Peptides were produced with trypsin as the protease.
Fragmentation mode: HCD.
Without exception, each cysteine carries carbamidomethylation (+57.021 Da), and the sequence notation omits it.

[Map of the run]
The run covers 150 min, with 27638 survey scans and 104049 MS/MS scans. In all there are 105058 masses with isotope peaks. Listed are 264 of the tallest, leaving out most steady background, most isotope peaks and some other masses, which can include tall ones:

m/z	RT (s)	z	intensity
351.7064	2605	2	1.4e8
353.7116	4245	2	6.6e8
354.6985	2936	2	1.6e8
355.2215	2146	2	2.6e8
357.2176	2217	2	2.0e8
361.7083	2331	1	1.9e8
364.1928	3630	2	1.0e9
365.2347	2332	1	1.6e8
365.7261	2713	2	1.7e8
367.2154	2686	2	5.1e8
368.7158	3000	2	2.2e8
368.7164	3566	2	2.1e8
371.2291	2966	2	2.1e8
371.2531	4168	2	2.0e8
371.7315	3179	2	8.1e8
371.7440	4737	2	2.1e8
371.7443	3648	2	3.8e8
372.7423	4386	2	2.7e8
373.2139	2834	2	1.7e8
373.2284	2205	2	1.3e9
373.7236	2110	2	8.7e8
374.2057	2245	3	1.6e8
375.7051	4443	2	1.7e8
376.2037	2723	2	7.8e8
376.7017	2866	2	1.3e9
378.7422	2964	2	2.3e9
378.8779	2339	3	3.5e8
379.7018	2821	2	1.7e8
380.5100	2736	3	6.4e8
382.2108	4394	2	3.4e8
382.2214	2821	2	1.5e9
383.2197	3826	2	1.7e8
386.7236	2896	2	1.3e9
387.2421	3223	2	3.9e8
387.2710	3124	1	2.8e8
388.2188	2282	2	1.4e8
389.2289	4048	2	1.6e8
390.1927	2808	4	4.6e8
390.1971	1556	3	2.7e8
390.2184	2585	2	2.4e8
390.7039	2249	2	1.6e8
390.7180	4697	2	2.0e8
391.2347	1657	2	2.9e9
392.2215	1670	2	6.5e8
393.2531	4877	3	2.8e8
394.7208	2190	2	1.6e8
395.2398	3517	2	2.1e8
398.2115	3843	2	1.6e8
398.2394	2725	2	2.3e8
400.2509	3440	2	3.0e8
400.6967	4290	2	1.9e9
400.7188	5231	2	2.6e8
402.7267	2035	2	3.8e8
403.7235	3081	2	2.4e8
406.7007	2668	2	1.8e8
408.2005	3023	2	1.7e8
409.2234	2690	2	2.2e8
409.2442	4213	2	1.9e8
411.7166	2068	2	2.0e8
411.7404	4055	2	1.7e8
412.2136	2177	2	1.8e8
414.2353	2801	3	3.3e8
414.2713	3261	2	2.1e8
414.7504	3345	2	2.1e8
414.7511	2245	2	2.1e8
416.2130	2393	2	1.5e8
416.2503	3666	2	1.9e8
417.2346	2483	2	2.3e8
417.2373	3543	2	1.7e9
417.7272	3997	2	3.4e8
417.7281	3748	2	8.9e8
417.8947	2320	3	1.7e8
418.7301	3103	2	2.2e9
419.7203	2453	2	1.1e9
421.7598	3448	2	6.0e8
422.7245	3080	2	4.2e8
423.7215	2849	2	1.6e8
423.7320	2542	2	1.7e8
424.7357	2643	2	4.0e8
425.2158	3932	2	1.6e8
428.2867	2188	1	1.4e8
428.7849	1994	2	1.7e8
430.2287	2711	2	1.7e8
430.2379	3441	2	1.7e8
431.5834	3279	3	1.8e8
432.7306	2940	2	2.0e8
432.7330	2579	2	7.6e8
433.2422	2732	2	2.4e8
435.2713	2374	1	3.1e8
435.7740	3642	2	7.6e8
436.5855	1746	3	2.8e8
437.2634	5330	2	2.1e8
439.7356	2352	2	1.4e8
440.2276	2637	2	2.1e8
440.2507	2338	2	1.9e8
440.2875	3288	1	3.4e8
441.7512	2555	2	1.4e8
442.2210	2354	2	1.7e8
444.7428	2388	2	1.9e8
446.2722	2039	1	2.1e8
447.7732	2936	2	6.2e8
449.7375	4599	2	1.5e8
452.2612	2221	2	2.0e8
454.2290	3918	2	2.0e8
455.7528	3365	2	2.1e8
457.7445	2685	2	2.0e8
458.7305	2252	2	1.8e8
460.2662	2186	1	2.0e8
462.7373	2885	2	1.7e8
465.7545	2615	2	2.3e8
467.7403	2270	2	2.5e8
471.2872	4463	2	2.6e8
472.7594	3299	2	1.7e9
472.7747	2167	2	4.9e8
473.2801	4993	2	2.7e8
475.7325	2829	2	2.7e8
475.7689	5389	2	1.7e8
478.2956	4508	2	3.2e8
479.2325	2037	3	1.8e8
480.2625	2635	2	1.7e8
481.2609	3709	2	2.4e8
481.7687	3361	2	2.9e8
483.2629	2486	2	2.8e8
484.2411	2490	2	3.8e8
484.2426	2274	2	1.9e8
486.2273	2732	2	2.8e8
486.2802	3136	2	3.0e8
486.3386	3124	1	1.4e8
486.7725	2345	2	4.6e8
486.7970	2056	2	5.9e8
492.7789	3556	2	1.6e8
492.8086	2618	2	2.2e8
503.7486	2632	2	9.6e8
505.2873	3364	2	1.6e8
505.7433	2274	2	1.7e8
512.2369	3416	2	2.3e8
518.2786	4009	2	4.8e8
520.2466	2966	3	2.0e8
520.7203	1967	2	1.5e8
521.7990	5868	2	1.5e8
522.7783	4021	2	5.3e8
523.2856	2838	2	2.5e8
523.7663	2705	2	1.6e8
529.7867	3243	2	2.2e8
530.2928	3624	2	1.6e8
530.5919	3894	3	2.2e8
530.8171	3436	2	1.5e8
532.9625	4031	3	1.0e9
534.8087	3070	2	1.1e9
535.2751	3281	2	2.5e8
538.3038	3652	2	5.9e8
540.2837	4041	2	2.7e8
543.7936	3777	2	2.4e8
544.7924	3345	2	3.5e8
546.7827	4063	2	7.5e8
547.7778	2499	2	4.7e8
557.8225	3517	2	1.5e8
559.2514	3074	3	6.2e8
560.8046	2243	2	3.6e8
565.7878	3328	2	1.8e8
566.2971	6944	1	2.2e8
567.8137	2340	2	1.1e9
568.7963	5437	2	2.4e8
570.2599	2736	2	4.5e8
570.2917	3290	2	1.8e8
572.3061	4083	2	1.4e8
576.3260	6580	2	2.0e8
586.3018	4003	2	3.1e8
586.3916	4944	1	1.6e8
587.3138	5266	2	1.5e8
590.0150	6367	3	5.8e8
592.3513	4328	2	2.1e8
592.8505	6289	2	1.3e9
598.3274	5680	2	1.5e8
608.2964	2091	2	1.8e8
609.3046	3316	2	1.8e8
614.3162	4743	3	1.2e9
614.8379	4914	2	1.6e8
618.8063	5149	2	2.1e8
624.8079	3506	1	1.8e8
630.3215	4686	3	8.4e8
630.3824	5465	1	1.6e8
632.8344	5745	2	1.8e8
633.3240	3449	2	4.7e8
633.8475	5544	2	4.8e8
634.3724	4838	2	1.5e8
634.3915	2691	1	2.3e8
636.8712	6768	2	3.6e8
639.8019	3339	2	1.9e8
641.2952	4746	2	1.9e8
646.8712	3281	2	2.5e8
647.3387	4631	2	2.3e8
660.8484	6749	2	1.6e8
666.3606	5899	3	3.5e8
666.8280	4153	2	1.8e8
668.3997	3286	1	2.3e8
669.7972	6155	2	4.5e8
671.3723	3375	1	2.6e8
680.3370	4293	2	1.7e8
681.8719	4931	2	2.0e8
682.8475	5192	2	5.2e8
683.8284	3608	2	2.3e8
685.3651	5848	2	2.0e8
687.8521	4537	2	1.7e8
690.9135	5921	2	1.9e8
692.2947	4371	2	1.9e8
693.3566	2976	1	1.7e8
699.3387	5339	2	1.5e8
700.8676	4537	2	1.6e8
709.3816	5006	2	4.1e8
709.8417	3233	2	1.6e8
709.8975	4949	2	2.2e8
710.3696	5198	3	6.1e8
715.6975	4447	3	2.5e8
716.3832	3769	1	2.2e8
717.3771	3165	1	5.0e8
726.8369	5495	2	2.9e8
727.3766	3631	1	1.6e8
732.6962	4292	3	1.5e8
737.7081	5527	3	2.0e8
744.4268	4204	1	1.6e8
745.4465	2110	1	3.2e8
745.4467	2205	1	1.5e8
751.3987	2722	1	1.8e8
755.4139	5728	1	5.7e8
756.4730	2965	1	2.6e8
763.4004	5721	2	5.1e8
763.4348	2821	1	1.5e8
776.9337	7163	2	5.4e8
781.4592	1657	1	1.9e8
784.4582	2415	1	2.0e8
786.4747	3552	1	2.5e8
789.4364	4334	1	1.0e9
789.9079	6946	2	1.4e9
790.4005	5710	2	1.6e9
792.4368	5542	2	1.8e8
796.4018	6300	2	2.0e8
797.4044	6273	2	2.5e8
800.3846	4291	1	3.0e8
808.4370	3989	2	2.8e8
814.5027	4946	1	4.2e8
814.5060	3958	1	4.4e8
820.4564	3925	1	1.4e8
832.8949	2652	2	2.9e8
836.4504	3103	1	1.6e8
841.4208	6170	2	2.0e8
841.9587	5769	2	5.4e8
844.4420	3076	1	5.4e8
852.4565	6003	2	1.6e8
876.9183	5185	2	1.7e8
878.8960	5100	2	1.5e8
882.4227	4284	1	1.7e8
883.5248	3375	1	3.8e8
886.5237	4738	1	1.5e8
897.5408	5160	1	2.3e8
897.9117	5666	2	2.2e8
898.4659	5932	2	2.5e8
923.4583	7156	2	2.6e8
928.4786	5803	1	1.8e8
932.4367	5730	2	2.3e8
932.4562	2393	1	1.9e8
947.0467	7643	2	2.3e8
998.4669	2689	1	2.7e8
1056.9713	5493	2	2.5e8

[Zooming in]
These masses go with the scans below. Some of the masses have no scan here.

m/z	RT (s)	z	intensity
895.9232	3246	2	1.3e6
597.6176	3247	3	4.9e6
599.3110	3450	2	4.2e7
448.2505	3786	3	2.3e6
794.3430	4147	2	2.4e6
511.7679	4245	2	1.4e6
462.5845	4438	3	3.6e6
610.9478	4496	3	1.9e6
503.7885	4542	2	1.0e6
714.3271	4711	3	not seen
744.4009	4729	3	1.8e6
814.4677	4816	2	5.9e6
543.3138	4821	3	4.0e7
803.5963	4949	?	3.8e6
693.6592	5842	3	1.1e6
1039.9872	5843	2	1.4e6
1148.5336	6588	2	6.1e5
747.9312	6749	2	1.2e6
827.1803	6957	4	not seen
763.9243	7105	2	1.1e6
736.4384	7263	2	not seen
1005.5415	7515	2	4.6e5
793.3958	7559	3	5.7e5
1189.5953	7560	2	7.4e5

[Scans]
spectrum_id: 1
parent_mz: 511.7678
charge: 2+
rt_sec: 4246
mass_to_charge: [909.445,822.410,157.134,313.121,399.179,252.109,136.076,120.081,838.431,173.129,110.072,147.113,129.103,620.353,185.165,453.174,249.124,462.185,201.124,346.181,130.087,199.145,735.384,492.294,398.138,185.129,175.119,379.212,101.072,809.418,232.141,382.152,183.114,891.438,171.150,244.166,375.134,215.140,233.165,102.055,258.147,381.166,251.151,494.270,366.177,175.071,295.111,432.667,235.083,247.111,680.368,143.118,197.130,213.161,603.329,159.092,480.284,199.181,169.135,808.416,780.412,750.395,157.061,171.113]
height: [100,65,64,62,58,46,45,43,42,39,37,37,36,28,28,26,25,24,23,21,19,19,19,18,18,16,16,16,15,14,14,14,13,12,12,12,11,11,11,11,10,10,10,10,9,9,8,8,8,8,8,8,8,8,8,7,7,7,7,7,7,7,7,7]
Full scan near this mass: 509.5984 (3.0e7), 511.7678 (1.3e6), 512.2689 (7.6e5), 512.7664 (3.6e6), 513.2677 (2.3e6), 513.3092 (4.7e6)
Best candidate: ISSDQLFGR
Estimated probability: 0.99
Not ruled out: none close
Identified fragments: 909.445: y8, 822.410: y7, 120.081: imm. F, 173.129: a2, 620.353: y5, 201.124: b2, 735.384: y6, 492.294: y4, 175.119: y1, 379.212: y3, 101.072: imm. Q, 232.141: y2, 183.114: b2-H2O, 891.438: y8-H2O, 603.329: y5-NH3

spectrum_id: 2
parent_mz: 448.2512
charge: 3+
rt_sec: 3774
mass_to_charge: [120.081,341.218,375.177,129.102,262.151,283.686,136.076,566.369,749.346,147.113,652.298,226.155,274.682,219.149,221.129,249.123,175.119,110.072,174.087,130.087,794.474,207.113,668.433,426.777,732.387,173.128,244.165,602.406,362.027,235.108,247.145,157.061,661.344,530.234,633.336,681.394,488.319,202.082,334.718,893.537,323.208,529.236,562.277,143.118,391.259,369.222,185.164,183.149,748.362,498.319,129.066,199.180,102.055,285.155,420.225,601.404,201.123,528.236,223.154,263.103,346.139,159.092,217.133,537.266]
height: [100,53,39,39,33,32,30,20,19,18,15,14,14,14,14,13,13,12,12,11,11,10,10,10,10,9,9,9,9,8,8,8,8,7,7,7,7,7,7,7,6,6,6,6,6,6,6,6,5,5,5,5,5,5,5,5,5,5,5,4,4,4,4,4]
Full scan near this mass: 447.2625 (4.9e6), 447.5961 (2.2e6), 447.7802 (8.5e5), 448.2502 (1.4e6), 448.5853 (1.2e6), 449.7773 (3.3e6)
Best candidate: NSTFVLDPKPPK
Estimated probability: 0.99
Not ruled out: none close
Identified fragments: 120.081: imm. F, 341.218: y3, 129.102: y1-H2O, 283.686: y5 2+, 566.369: y5, 147.113: y1, 226.155: y2-H2O, 174.087: a2, 130.087: y1-NH3, 794.474: y7, 244.165: y2, 681.394: y6, 202.082: b2, 893.537: y8, 323.208: y3-H2O

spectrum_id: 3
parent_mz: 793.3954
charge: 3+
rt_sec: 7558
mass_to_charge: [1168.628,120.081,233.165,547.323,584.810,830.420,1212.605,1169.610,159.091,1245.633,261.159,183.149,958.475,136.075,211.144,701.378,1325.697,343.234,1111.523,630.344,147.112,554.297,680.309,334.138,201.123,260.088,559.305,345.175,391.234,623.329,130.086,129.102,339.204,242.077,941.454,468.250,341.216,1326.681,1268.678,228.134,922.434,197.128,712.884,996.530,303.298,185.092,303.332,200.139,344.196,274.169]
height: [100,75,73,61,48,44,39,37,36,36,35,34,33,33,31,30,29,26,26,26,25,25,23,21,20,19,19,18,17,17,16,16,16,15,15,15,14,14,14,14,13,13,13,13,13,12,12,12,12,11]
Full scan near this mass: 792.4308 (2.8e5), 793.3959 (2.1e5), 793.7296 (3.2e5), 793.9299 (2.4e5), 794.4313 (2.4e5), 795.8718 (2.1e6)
Best candidate: GSDIYEIDFAVPLQEAASEPVK
Estimated probability: 0.90
Not ruled out: none close
Identified fragments: 1168.628: y11, 120.081: imm. F, 584.810: y11 2+, 830.420: y8, 958.475: y9, 136.075: imm. Y, 701.378: y7, 343.234: y3, 630.344: y6, 147.112: y1, 334.138: int(DFA), 260.088: b3, 559.305: y5, 130.086: y1-NH3, 129.102: y1-H2O, 242.077: b3-H2O, 941.454: y9-NH3

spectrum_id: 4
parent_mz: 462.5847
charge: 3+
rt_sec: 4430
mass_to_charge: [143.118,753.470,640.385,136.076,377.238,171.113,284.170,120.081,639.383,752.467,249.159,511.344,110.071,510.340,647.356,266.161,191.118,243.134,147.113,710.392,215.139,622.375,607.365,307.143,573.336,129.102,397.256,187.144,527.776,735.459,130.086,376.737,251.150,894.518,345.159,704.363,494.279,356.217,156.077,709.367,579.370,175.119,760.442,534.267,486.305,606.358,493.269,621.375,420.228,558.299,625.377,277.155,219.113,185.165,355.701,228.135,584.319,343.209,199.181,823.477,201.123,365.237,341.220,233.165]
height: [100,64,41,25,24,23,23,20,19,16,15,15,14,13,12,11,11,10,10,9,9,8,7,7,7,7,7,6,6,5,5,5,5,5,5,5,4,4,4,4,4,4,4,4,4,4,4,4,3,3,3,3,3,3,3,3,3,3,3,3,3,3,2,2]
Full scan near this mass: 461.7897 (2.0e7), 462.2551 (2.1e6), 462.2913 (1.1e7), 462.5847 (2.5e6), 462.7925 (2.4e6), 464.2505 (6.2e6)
Best candidate: AFICAIHSPTLR
Estimated probability: 0.90
Not ruled out: none close
Identified fragments: 120.081: imm. F, 110.071: imm. H, 191.118: a2, 710.392: y6, 573.336: y5, 527.776: y9 2+, 894.518: y8, 175.119: y1, 486.305: y4, 219.113: b2, 355.701: y6 2+, 584.319: y10 2+, 823.477: y7

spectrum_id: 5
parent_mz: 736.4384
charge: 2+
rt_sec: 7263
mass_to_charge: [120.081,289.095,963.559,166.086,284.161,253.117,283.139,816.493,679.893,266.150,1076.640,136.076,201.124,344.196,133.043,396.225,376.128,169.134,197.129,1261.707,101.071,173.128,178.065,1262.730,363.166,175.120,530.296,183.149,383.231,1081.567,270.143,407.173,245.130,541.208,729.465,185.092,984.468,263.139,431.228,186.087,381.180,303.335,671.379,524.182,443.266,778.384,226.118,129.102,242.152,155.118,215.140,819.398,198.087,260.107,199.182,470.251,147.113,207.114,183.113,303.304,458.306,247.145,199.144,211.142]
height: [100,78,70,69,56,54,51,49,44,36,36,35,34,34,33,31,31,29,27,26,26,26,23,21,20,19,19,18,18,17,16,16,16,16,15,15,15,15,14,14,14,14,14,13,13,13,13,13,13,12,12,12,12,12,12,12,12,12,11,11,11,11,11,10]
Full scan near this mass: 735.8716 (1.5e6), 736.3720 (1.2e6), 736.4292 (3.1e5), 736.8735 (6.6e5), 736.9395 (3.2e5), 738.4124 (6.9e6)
Best candidate: IPGQLFSGTLGLLR
Estimated probability: 0.99
Not ruled out: none close
Identified fragments: 120.081: imm. F, 963.559: y9, 283.139: int(PGQ), 816.493: y8, 679.893: y13 2+, 1076.640: y10, 396.225: b4, 1261.707: y12, 101.071: imm. Q, 175.120: y1, 183.149: a2, 729.465: y7, 671.379: y13-NH3 2+, 458.306: y4, 211.142: b2

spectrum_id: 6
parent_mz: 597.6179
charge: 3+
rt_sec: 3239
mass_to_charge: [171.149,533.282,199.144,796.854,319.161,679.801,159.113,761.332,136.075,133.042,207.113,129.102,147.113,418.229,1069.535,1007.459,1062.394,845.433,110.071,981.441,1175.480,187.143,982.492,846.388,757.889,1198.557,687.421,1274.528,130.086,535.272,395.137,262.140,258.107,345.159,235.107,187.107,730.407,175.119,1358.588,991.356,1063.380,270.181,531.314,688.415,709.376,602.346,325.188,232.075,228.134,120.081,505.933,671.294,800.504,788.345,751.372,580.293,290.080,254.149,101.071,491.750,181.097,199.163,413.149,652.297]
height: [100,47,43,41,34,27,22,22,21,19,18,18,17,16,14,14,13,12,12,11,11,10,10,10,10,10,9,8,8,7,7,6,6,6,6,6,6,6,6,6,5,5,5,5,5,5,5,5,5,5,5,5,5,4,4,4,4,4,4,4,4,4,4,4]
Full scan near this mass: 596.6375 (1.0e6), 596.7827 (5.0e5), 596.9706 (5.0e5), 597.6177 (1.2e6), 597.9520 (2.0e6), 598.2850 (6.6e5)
Best candidate: VVAYCESHDQALVGDK
Estimated probability: 0.99
Not ruled out: none close
Identified fragments: 171.149: a2, 199.144: b2, 796.854: y14 2+, 319.161: y3, 679.801: y12 2+, 761.332: y13 2+, 136.075: imm. Y, 133.042: imm. C(cam), 207.113: int(AY-CO), 129.102: y1-H2O, 147.113: y1, 418.229: y4, 1069.535: y10, 845.433: y8, 110.071: imm. H, 982.492: y9, 846.388: y15 2+, 1198.557: y11, 130.086: y1-NH3, 535.272: y10 2+, 395.137: int(AYC), 262.140: y2, 235.107: int(AY), 730.407: y7, 1358.588: y12, 270.181: b3, 531.314: y5, 602.346: y6, 671.294: y12-NH3 2+, 788.345: y14-NH3 2+, 290.080: int(CE), 101.071: imm. Q, 491.750: y9 2+

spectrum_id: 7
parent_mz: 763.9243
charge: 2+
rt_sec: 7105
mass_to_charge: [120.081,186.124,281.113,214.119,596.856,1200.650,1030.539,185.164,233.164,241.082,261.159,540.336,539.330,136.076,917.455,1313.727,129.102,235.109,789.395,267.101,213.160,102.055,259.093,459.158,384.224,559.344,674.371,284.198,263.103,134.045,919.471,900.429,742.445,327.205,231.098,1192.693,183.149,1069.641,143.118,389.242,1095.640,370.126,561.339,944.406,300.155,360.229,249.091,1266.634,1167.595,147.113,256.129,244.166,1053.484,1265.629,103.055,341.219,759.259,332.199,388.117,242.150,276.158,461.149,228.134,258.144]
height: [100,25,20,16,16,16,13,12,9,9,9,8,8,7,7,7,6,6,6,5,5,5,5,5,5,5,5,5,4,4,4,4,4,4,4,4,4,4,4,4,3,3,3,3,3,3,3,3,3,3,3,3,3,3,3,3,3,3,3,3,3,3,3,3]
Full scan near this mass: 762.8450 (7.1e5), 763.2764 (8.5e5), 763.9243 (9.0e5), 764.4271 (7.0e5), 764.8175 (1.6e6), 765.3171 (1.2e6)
Best candidate: NVLGLLQDDGLLEK
Estimated probability: 0.99
Not ruled out: none close
Identified fragments: 186.124: a2, 214.119: b2, 1200.650: y11, 1030.539: y9, 917.455: y8, 1313.727: y12, 129.102: y1-H2O, 789.395: y7, 102.055: imm. E, 384.224: b4, 559.344: y5, 674.371: y6, 284.198: int(LGL), 900.429: y8-NH3, 327.205: b3, 389.242: y3, 147.113: y1, 276.158: y2, 258.144: y2-H2O

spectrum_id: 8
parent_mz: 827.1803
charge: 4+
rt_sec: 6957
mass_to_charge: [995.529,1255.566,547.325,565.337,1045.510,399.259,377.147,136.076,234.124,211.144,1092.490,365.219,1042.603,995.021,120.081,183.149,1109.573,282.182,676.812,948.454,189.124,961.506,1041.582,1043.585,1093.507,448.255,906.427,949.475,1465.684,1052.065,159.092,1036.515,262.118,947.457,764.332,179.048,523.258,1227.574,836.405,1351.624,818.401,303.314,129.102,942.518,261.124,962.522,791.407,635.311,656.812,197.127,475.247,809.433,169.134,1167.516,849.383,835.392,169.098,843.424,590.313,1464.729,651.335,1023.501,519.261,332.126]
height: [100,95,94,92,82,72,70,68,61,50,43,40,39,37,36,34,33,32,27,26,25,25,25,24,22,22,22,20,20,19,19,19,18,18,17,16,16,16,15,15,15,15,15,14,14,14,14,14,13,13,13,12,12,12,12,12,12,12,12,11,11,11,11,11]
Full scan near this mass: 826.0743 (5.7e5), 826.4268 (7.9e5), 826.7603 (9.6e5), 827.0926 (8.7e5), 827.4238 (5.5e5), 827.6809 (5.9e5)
Best candidate: AHIANQSNLSPSVEPYIVQLVPAICTNAGNK
Estimated probability: 0.60
Not ruled out: none close
Identified fragments: 1045.510: y10, 136.076: imm. Y, 948.454: y9, 949.475: b9, 1036.515: b10, 764.332: y7, 523.258: y10 2+, 836.405: b8, 818.401: b8-H2O, 129.102: y1-H2O, 475.247: b9 2+, 651.335: b13-H2O 2+

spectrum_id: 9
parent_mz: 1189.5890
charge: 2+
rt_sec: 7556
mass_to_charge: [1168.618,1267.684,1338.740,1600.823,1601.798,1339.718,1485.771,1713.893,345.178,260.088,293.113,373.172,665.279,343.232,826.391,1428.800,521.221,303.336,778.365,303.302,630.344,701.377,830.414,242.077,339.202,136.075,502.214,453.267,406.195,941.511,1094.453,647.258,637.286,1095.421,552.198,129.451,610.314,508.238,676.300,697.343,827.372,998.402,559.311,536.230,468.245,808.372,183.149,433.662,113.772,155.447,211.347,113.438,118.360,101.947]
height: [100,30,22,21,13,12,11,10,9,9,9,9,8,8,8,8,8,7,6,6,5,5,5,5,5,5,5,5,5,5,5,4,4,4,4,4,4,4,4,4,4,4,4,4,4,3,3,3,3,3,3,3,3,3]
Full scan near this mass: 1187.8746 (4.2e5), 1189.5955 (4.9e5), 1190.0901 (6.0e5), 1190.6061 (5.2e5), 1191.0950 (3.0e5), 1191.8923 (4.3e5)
The same neutral mass as scan 3, at another charge and at about the same time. The peaks in common include that scan's b3, y3, y5, y6, y7, y8 and y11.
Best candidate: GSDIYEIDFAVPLQEAASEPVK
Estimated probability: 0.99
Not ruled out: none close
Identified fragments: 1168.618: y11, 1267.684: y12, 1338.740: y13, 1600.823: y15, 1485.771: y14, 1713.893: y16, 345.178: a4, 260.088: b3, 293.113: int(YE), 373.172: b4, 665.279: b6, 343.232: y3, 521.221: int(DIYE), 778.365: b7, 630.344: y6, 701.377: y7, 830.414: y8, 242.077: b3-H2O, 339.202: int(PLQ), 136.075: imm. Y, 406.195: int(IYE), 647.258: b6-H2O, 637.286: a6, 610.314: int(PLQEAA), 508.238: a5, 559.311: y5, 536.230: b5, 468.245: int(PLQE)

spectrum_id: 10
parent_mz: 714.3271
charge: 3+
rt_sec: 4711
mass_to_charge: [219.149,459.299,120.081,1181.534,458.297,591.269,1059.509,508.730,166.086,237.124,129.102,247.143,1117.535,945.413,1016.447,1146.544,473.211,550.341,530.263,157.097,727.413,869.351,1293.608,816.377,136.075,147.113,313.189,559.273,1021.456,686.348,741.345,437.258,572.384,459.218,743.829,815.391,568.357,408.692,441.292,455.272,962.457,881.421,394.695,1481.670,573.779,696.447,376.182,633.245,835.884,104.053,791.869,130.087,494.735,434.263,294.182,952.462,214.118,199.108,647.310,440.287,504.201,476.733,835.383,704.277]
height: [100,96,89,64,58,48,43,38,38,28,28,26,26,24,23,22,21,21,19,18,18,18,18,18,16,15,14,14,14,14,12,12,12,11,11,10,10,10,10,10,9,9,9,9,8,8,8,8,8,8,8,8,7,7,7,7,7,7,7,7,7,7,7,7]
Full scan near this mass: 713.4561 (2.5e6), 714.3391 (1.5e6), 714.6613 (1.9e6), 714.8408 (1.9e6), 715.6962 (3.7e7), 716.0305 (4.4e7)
Best candidate: VGGGSNSTGMFSPFEHDTSVK
Estimated probability: 0.99
Not ruled out: none close
Identified fragments: 120.081: imm. F, 1059.509: y9, 129.102: a2, 1146.544: y10, 530.263: y9 2+, 157.097: b2, 1293.608: y11, 147.113: y1, 1021.456: y20 2+, 686.348: y6, 741.345: y13 2+, 815.391: y7, 962.457: y8, 1481.670: y13, 573.779: y10 2+, 835.884: y15 2+ isotope, 104.053: imm. M, 791.869: y14 2+, 130.087: y1-NH3, 434.263: y4, 214.118: b3, 647.310: y11 2+, 835.383: y15 2+

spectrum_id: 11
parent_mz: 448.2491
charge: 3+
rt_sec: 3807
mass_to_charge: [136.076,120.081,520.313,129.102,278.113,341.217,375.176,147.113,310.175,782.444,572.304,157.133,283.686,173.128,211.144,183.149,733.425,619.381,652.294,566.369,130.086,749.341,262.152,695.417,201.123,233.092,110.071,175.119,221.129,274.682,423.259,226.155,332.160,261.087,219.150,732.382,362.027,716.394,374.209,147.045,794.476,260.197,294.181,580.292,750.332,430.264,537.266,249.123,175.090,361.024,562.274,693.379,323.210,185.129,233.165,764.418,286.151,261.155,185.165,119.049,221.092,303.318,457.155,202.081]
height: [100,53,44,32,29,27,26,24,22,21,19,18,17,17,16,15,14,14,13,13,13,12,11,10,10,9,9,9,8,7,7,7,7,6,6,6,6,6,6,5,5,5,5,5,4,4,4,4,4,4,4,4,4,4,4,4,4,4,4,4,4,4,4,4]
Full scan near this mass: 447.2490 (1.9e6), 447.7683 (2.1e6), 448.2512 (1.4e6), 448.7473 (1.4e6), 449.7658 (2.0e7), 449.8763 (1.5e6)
The same precursor as scan 2. Recurring here: scan 2's b2, y1, y3, y5, y5 2+ and y7.
Best candidate: NSTFVLDPKPPK
Estimated probability: 0.90
Not ruled out: none close
Identified fragments: 120.081: imm. F, 129.102: y1-H2O, 341.217: y3, 147.113: y1, 283.686: y5 2+, 566.369: y5, 130.086: y1-NH3, 226.155: y2-H2O, 794.476: y7, 202.081: b2

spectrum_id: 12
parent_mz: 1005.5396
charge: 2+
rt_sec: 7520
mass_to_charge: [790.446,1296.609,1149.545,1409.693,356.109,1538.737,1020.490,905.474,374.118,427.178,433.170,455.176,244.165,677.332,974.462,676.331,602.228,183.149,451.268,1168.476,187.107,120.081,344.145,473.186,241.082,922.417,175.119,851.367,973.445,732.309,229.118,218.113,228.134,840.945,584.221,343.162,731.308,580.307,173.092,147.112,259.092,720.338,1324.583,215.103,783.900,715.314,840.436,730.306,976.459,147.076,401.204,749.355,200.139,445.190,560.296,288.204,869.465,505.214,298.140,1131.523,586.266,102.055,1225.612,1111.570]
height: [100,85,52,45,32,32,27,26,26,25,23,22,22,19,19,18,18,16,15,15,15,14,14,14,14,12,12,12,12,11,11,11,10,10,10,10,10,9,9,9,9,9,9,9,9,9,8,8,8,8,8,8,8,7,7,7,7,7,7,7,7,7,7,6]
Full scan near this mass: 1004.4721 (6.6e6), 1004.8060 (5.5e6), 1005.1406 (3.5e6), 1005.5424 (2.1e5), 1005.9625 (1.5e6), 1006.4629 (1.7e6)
Best candidate: NLDIPRPSFANLNNLIAQ
Estimated probability: 0.70
Not ruled out: none close
Identified fragments: 120.081: imm. F, 218.113: y2, 228.134: b2, 840.945: b15 2+ isotope, 343.162: b3, 783.900: b14 2+, 840.436: b15 2+, 147.076: y1, 200.139: a2, 1225.612: b11, 1111.570: b10

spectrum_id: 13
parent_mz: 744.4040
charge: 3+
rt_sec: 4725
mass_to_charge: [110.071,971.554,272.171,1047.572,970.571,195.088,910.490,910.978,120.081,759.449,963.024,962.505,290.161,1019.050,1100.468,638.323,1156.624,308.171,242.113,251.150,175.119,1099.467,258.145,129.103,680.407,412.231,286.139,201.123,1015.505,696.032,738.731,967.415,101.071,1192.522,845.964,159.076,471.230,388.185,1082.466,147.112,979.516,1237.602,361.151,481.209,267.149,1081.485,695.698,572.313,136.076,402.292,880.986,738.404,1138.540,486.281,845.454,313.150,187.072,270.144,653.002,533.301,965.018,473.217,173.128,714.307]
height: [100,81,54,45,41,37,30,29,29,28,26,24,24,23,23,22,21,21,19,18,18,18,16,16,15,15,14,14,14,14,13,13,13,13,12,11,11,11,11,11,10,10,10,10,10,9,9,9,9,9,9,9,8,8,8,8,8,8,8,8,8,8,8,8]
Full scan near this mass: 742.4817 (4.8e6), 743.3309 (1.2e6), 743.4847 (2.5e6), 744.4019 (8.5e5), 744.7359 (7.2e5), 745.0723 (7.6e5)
Best candidate: HGLYAGDIALRPEILAEHQK
Estimated probability: 0.90
Not ruled out: none close
Identified fragments: 110.071: imm. H, 1047.572: y19 2+, 195.088: b2, 910.490: b17 2+, 759.449: y13 2+, 962.505: y17 2+, 290.161: b3-H2O, 1019.050: y18 2+, 308.171: b3, 258.145: y2-NH3, 129.103: y1-H2O, 412.231: y3, 286.139: int(GDI), 738.731: prec-NH3 3+, 101.071: imm. Q, 845.964: b16 2+, 471.230: b4, 147.112: y1, 136.076: imm. Y, 880.986: y16 2+, 738.404: prec-H2O 3+, 845.454: y15 2+, 714.307: b7

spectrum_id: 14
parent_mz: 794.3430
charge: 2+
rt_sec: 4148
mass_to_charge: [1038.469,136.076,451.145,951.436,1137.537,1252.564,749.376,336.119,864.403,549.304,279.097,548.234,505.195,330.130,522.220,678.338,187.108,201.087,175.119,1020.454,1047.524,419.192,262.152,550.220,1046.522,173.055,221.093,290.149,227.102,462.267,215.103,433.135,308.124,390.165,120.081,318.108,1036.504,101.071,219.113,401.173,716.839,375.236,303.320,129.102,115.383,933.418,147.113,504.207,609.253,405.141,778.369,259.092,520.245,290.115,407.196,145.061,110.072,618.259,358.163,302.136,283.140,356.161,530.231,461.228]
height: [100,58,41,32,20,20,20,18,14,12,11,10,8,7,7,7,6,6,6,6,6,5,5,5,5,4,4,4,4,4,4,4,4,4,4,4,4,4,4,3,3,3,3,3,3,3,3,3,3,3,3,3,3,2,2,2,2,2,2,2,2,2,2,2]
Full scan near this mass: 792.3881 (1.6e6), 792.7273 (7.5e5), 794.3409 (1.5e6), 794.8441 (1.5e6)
Best candidate: DGYDVSSDAESSISR
Estimated probability: 0.99
Not ruled out: none close
Identified fragments: 1038.469: y10, 136.076: imm. Y, 451.145: b4, 951.436: y9, 1137.537: y11, 1252.564: y12, 749.376: y7, 336.119: b3, 864.403: y8, 549.304: y5, 279.097: int(YD), 522.220: a5, 678.338: y6, 187.108: int(VS), 201.087: int(AE), 175.119: y1, 1020.454: y10-H2O, 262.152: y2, 550.220: b5, 173.055: b2, 221.093: int(GY), 462.267: y4, 215.103: int(DV), 433.135: b4-H2O, 308.124: a3, 318.108: b3-H2O, 375.236: y3, 933.418: y9-H2O, 145.061: a2, 302.136: int(DVS)

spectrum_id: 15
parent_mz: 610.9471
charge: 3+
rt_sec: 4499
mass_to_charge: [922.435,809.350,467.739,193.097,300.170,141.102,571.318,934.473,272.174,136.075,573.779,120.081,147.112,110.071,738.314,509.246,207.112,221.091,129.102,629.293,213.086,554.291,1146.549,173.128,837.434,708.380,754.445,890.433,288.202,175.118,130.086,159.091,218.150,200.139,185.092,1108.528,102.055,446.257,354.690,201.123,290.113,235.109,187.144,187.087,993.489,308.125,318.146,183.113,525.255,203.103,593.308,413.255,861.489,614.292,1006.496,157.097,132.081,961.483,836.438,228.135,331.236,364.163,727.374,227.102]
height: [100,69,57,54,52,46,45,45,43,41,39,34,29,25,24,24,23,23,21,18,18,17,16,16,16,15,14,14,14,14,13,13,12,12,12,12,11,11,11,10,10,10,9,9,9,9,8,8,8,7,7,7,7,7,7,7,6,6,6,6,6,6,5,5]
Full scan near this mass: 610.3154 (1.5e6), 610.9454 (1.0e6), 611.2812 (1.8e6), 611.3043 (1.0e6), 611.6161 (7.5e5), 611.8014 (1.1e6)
Best candidate: GYSFTEPDPEHPGELR
Estimated probability: 0.99
Not ruled out: none close
Identified fragments: 467.739: y8 2+, 193.097: a2, 571.318: y5, 934.473: y8, 136.075: imm. Y, 573.779: y10 2+, 120.081: imm. F, 110.071: imm. H, 207.112: int(SF-CO), 221.091: b2, 629.293: y11-H2O 2+, 213.086: int(PD), 554.291: y5-NH3, 1146.549: y10, 708.380: y6, 288.202: y2, 175.118: y1, 185.092: int(PD-CO), 102.055: imm. E, 354.690: y6 2+, 290.113: b3-H2O, 235.109: int(SF), 308.125: b3, 525.255: y9 2+, 364.163: int(PEH), 227.102: int(EP)

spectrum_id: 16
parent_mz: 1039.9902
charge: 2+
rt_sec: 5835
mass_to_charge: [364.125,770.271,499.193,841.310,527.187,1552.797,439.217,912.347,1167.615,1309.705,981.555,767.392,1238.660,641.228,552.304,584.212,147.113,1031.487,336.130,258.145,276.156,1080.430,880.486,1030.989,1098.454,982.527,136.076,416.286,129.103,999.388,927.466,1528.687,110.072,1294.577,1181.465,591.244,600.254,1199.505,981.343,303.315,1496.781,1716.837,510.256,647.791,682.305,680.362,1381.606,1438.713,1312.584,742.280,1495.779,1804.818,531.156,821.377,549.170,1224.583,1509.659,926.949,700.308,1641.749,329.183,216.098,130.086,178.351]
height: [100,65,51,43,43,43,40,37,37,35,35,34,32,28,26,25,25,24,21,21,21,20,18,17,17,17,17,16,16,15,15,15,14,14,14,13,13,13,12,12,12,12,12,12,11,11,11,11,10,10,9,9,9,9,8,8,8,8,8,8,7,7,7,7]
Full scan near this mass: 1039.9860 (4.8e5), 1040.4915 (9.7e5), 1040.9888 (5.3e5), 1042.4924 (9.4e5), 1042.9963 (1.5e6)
Best candidate: (-17.03)-QDHYGGEAASVTLSQLYEK
Estimated probability: 0.99
Not ruled out: none close
Identified fragments: 364.125: b3, 770.271: b7, 499.193: a4, 841.310: b8, 527.187: b4, 1552.797: y15, 439.217: y3, 912.347: b9, 1167.615: y10, 1309.705: y12, 767.392: y6, 1238.660: y11, 641.228: b6, 552.304: y4, 584.212: b5, 147.113: y1, 1031.487: prec-NH3 2+, 336.130: a3, 258.145: y2-H2O, 276.156: y2, 1080.430: b11-H2O, 880.486: y7, 1030.989: prec-H2O 2+, 1098.454: b11, 136.076: imm. Y, 129.103: y1-H2O, 999.388: b10, 110.072: imm. H, 1294.577: b13-H2O, 1181.465: b12-H2O, 591.244: b12-H2O 2+, 600.254: b12 2+, 1199.505: b12, 1496.781: y14 isotope, 647.791: b13-H2O 2+, 680.362: y5, 1381.606: b14-H2O, 1312.584: b13, 742.280: a7, 1495.779: y14, 1509.659: b15-H2O, 926.949: y17 2+, 700.308: b14 2+, 329.183: int(LSQ), 216.098: int(SQ), 130.086: y1-NH3

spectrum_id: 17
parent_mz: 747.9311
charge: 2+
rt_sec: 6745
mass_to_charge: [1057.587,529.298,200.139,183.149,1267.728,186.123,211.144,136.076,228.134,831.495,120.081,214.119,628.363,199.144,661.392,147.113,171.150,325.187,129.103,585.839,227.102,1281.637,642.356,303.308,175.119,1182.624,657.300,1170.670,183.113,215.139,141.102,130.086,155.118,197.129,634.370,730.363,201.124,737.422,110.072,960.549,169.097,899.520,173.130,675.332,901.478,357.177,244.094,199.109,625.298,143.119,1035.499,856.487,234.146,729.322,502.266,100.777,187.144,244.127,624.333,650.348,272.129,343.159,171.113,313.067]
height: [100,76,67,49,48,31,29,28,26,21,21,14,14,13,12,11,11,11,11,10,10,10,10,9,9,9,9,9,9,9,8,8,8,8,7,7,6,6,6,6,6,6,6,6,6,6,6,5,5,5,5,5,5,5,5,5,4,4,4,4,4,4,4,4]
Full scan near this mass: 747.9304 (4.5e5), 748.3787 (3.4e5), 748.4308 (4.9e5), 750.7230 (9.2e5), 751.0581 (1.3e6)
Best candidate: NIPLPEGINLLSSK
Estimated probability: 0.99
Not ruled out: none close
Identified fragments: 1057.587: y10, 529.298: y10 2+, 200.139: a2, 183.149: int(IP-CO), 1267.728: y12, 211.144: int(IP), 228.134: b2, 831.495: y8, 661.392: y6, 147.113: y1, 325.187: b3, 129.103: y1-H2O, 585.839: y11 2+, 227.102: int(PE), 1170.670: y11, 183.113: int(LS-H2O), 130.086: y1-NH3, 634.370: y12 2+, 201.124: int(LS), 960.549: y9, 173.130: int(LS-CO), 199.109: int(PE-CO), 143.119: int(GI-CO), 234.146: y2, 624.333: int(PEGINL), 171.113: int(GI)

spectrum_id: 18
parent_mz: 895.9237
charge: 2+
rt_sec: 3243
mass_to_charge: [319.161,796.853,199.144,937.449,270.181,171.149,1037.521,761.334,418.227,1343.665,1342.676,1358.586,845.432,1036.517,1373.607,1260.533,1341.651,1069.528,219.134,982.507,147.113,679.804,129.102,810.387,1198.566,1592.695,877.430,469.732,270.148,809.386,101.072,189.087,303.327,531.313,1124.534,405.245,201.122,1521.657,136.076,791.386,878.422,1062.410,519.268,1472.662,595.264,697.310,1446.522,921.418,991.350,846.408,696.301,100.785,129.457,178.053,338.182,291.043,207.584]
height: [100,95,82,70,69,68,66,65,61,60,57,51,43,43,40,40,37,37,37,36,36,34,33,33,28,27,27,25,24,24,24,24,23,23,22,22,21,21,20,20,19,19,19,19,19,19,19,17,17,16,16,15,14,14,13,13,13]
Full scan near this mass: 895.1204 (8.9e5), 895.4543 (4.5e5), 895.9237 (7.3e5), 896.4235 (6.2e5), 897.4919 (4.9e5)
The same neutral mass as scan 6, at another charge and at about the same time. Shared peaks include scan 6's y8, y9, y10, y11, y12, y12 2+, y13 2+ and y14 2+.
Best candidate: VVAYCESHDQALVGDK
Estimated probability: 0.99
Not ruled out: none close
Identified fragments: 319.161: y3, 796.853: y14 2+, 199.144: b2, 270.181: b3, 171.149: a2, 761.334: y13 2+, 418.227: y4, 1358.586: y12, 845.432: y8, 1373.607: b12, 1260.533: b11, 1069.528: y10, 982.507: y9, 147.113: y1, 679.804: y12 2+, 129.102: y1-H2O, 1198.566: y11, 1592.695: y14, 101.072: imm. Q, 531.313: y5, 1521.657: y13, 136.076: imm. Y, 1472.662: b13

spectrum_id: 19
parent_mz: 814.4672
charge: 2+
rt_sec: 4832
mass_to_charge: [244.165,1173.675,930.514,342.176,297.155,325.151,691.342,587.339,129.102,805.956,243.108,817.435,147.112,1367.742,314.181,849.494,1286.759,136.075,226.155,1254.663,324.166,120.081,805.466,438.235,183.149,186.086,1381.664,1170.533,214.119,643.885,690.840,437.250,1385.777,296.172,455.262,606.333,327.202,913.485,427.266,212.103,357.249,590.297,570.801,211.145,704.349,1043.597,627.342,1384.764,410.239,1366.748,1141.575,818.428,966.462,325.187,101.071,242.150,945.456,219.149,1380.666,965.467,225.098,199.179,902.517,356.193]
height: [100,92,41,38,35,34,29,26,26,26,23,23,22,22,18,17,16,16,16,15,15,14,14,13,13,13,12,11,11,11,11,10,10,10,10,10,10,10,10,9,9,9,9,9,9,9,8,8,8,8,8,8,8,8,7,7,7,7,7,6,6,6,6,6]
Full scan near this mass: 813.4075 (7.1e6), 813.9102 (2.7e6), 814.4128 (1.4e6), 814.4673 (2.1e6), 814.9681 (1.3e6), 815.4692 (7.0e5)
Best candidate: QGGVLPNIHQNLLPK
Estimated probability: 0.99
Not ruled out: none close
Identified fragments: 244.165: y2, 1173.675: y10, 342.176: b4, 325.151: b4-NH3, 587.339: y10 2+, 129.102: y1-H2O, 805.956: prec-NH3 2+, 243.108: b3, 147.112: y1, 1367.742: b13-NH3, 314.181: a4, 849.494: y7, 1286.759: y11, 226.155: y2-H2O, 1254.663: b12-NH3, 324.166: b4-H2O, 805.466: prec-H2O 2+, 438.235: b5-NH3, 183.149: int(LP-CO), 186.086: b2, 214.119: int(GGV), 643.885: y11 2+, 437.250: b5-H2O, 1385.777: b13 isotope, 455.262: b5, 327.202: int(GGVL), 427.266: a5, 212.103: int(PN), 357.249: y3, 570.801: b11-H2O 2+, 211.145: int(LP), 704.349: int(PNIHQN), 627.342: b12-H2O 2+, 1384.764: b13, 1366.748: b13-H2O, 1141.575: b11-NH3, 325.187: int(LPN), 101.071: a1, 225.098: b3-H2O, 356.193: int(QNL)

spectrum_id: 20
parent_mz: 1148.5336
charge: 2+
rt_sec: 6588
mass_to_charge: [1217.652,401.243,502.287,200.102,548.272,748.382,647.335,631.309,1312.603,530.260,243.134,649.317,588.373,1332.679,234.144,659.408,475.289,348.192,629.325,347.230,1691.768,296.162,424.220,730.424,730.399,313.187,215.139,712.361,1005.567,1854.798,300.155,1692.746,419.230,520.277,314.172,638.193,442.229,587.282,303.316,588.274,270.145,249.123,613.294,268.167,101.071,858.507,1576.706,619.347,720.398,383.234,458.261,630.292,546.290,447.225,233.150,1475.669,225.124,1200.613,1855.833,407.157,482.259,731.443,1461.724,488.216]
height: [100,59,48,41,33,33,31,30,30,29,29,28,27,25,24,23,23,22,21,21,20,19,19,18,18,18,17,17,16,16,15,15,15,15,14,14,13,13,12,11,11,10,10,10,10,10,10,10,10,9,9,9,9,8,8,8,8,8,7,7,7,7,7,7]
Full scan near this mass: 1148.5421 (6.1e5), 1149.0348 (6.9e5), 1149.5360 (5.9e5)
Best candidate: ELAQYDDEDPDFQAALQLSK
Estimated probability: 0.99
Not ruled out: none close
Identified fragments: 1217.652: y11, 243.134: b2, 588.373: y5, 1332.679: y12, 234.144: y2, 659.408: y6, 475.289: y4, 347.230: y3, 1691.768: y15, 296.162: b3-H2O, 424.220: b4-H2O, 313.187: int(LAQ), 215.139: a2, 1005.567: y9, 314.172: b3, 442.229: b4, 587.282: b5-H2O, 588.274: b5-NH3, 101.071: imm. Q, 858.507: y8, 458.261: y4-NH3, 630.292: int(PDFQAA), 225.124: b2-H2O, 1200.613: y11-NH3, 407.157: int(QYD), 1461.724: y13, 488.216: int(PDFQ)

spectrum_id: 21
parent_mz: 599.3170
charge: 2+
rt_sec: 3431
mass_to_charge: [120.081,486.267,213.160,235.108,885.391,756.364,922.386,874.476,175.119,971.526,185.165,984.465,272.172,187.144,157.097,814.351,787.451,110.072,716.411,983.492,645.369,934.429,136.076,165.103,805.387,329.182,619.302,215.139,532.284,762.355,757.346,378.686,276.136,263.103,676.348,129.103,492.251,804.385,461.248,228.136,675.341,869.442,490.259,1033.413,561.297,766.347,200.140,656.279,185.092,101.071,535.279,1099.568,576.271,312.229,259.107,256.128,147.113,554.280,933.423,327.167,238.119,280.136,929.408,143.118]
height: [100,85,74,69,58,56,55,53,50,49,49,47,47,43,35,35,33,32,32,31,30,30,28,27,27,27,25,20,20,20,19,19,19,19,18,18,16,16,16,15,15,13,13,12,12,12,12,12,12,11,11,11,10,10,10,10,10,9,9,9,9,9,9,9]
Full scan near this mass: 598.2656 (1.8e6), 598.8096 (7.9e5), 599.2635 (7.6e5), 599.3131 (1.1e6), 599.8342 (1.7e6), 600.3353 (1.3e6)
Best candidate: TLNIHELSDR
Estimated probability: 0.99
Not ruled out: none close
Identified fragments: 756.364: y6, 175.119: y1, 187.144: a2, 110.072: imm. H, 983.492: y8, 329.182: b3, 619.302: y5, 215.139: b2, 378.686: y6 2+, 492.251: y8 2+, 869.442: y7, 490.259: y4

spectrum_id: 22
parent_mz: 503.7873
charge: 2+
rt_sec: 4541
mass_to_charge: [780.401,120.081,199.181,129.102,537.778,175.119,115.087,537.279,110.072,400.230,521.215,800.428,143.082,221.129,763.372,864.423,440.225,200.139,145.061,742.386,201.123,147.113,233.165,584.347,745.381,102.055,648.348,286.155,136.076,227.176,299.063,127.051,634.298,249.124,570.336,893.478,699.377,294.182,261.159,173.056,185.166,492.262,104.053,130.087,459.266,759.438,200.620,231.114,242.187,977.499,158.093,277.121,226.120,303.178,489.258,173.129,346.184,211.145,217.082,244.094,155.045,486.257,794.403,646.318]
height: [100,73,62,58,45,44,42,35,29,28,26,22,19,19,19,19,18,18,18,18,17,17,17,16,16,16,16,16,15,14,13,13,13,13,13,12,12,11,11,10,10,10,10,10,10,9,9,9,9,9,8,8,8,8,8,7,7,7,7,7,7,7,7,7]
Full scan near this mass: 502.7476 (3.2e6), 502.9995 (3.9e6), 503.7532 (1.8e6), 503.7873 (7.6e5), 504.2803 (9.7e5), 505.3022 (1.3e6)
Best candidate: IISSFLGNR
Estimated probability: 0.98
Not ruled out: none close
Identified fragments: 780.401: y7, 120.081: imm. F, 199.181: a2, 175.119: y1, 763.372: y7-NH3, 227.176: b2, 893.478: y8, 459.266: y4, 158.093: y1-NH3, 346.184: y3

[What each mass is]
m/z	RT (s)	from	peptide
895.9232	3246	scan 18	VVAYCESHDQALVGDK
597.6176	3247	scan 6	VVAYCESHDQALVGDK
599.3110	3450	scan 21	TLNIHELSDR
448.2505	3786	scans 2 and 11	NSTFVLDPKPPK
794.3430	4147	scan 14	DGYDVSSDAESSISR
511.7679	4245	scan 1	ISSDQLFGR
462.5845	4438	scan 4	AFICAIHSPTLR
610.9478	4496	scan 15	GYSFTEPDPEHPGELR
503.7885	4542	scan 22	IISSFLGNR
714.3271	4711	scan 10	VGGGSNSTGMFSPFEHDTSVK
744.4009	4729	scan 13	HGLYAGDIALRPEILAEHQK
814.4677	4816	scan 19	QGGVLPNIHQNLLPK
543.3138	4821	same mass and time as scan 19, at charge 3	QGGVLPNIHQNLLPK
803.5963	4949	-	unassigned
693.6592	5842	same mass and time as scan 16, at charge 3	(-17.03)-QDHYGGEAASVTLSQLYEK
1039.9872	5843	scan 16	(-17.03)-QDHYGGEAASVTLSQLYEK
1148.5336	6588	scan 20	ELAQYDDEDPDFQAALQLSK
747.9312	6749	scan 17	NIPLPEGINLLSSK
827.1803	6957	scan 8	AHIANQSNLSPSVEPYIVQLVPAICTNAGNK (uncertain)
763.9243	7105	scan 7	NVLGLLQDDGLLEK
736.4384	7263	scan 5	IPGQLFSGTLGLLR
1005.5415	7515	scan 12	NLDIPRPSFANLNNLIAQ (uncertain)
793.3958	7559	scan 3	GSDIYEIDFAVPLQEAASEPVK
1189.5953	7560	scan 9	GSDIYEIDFAVPLQEAASEPVK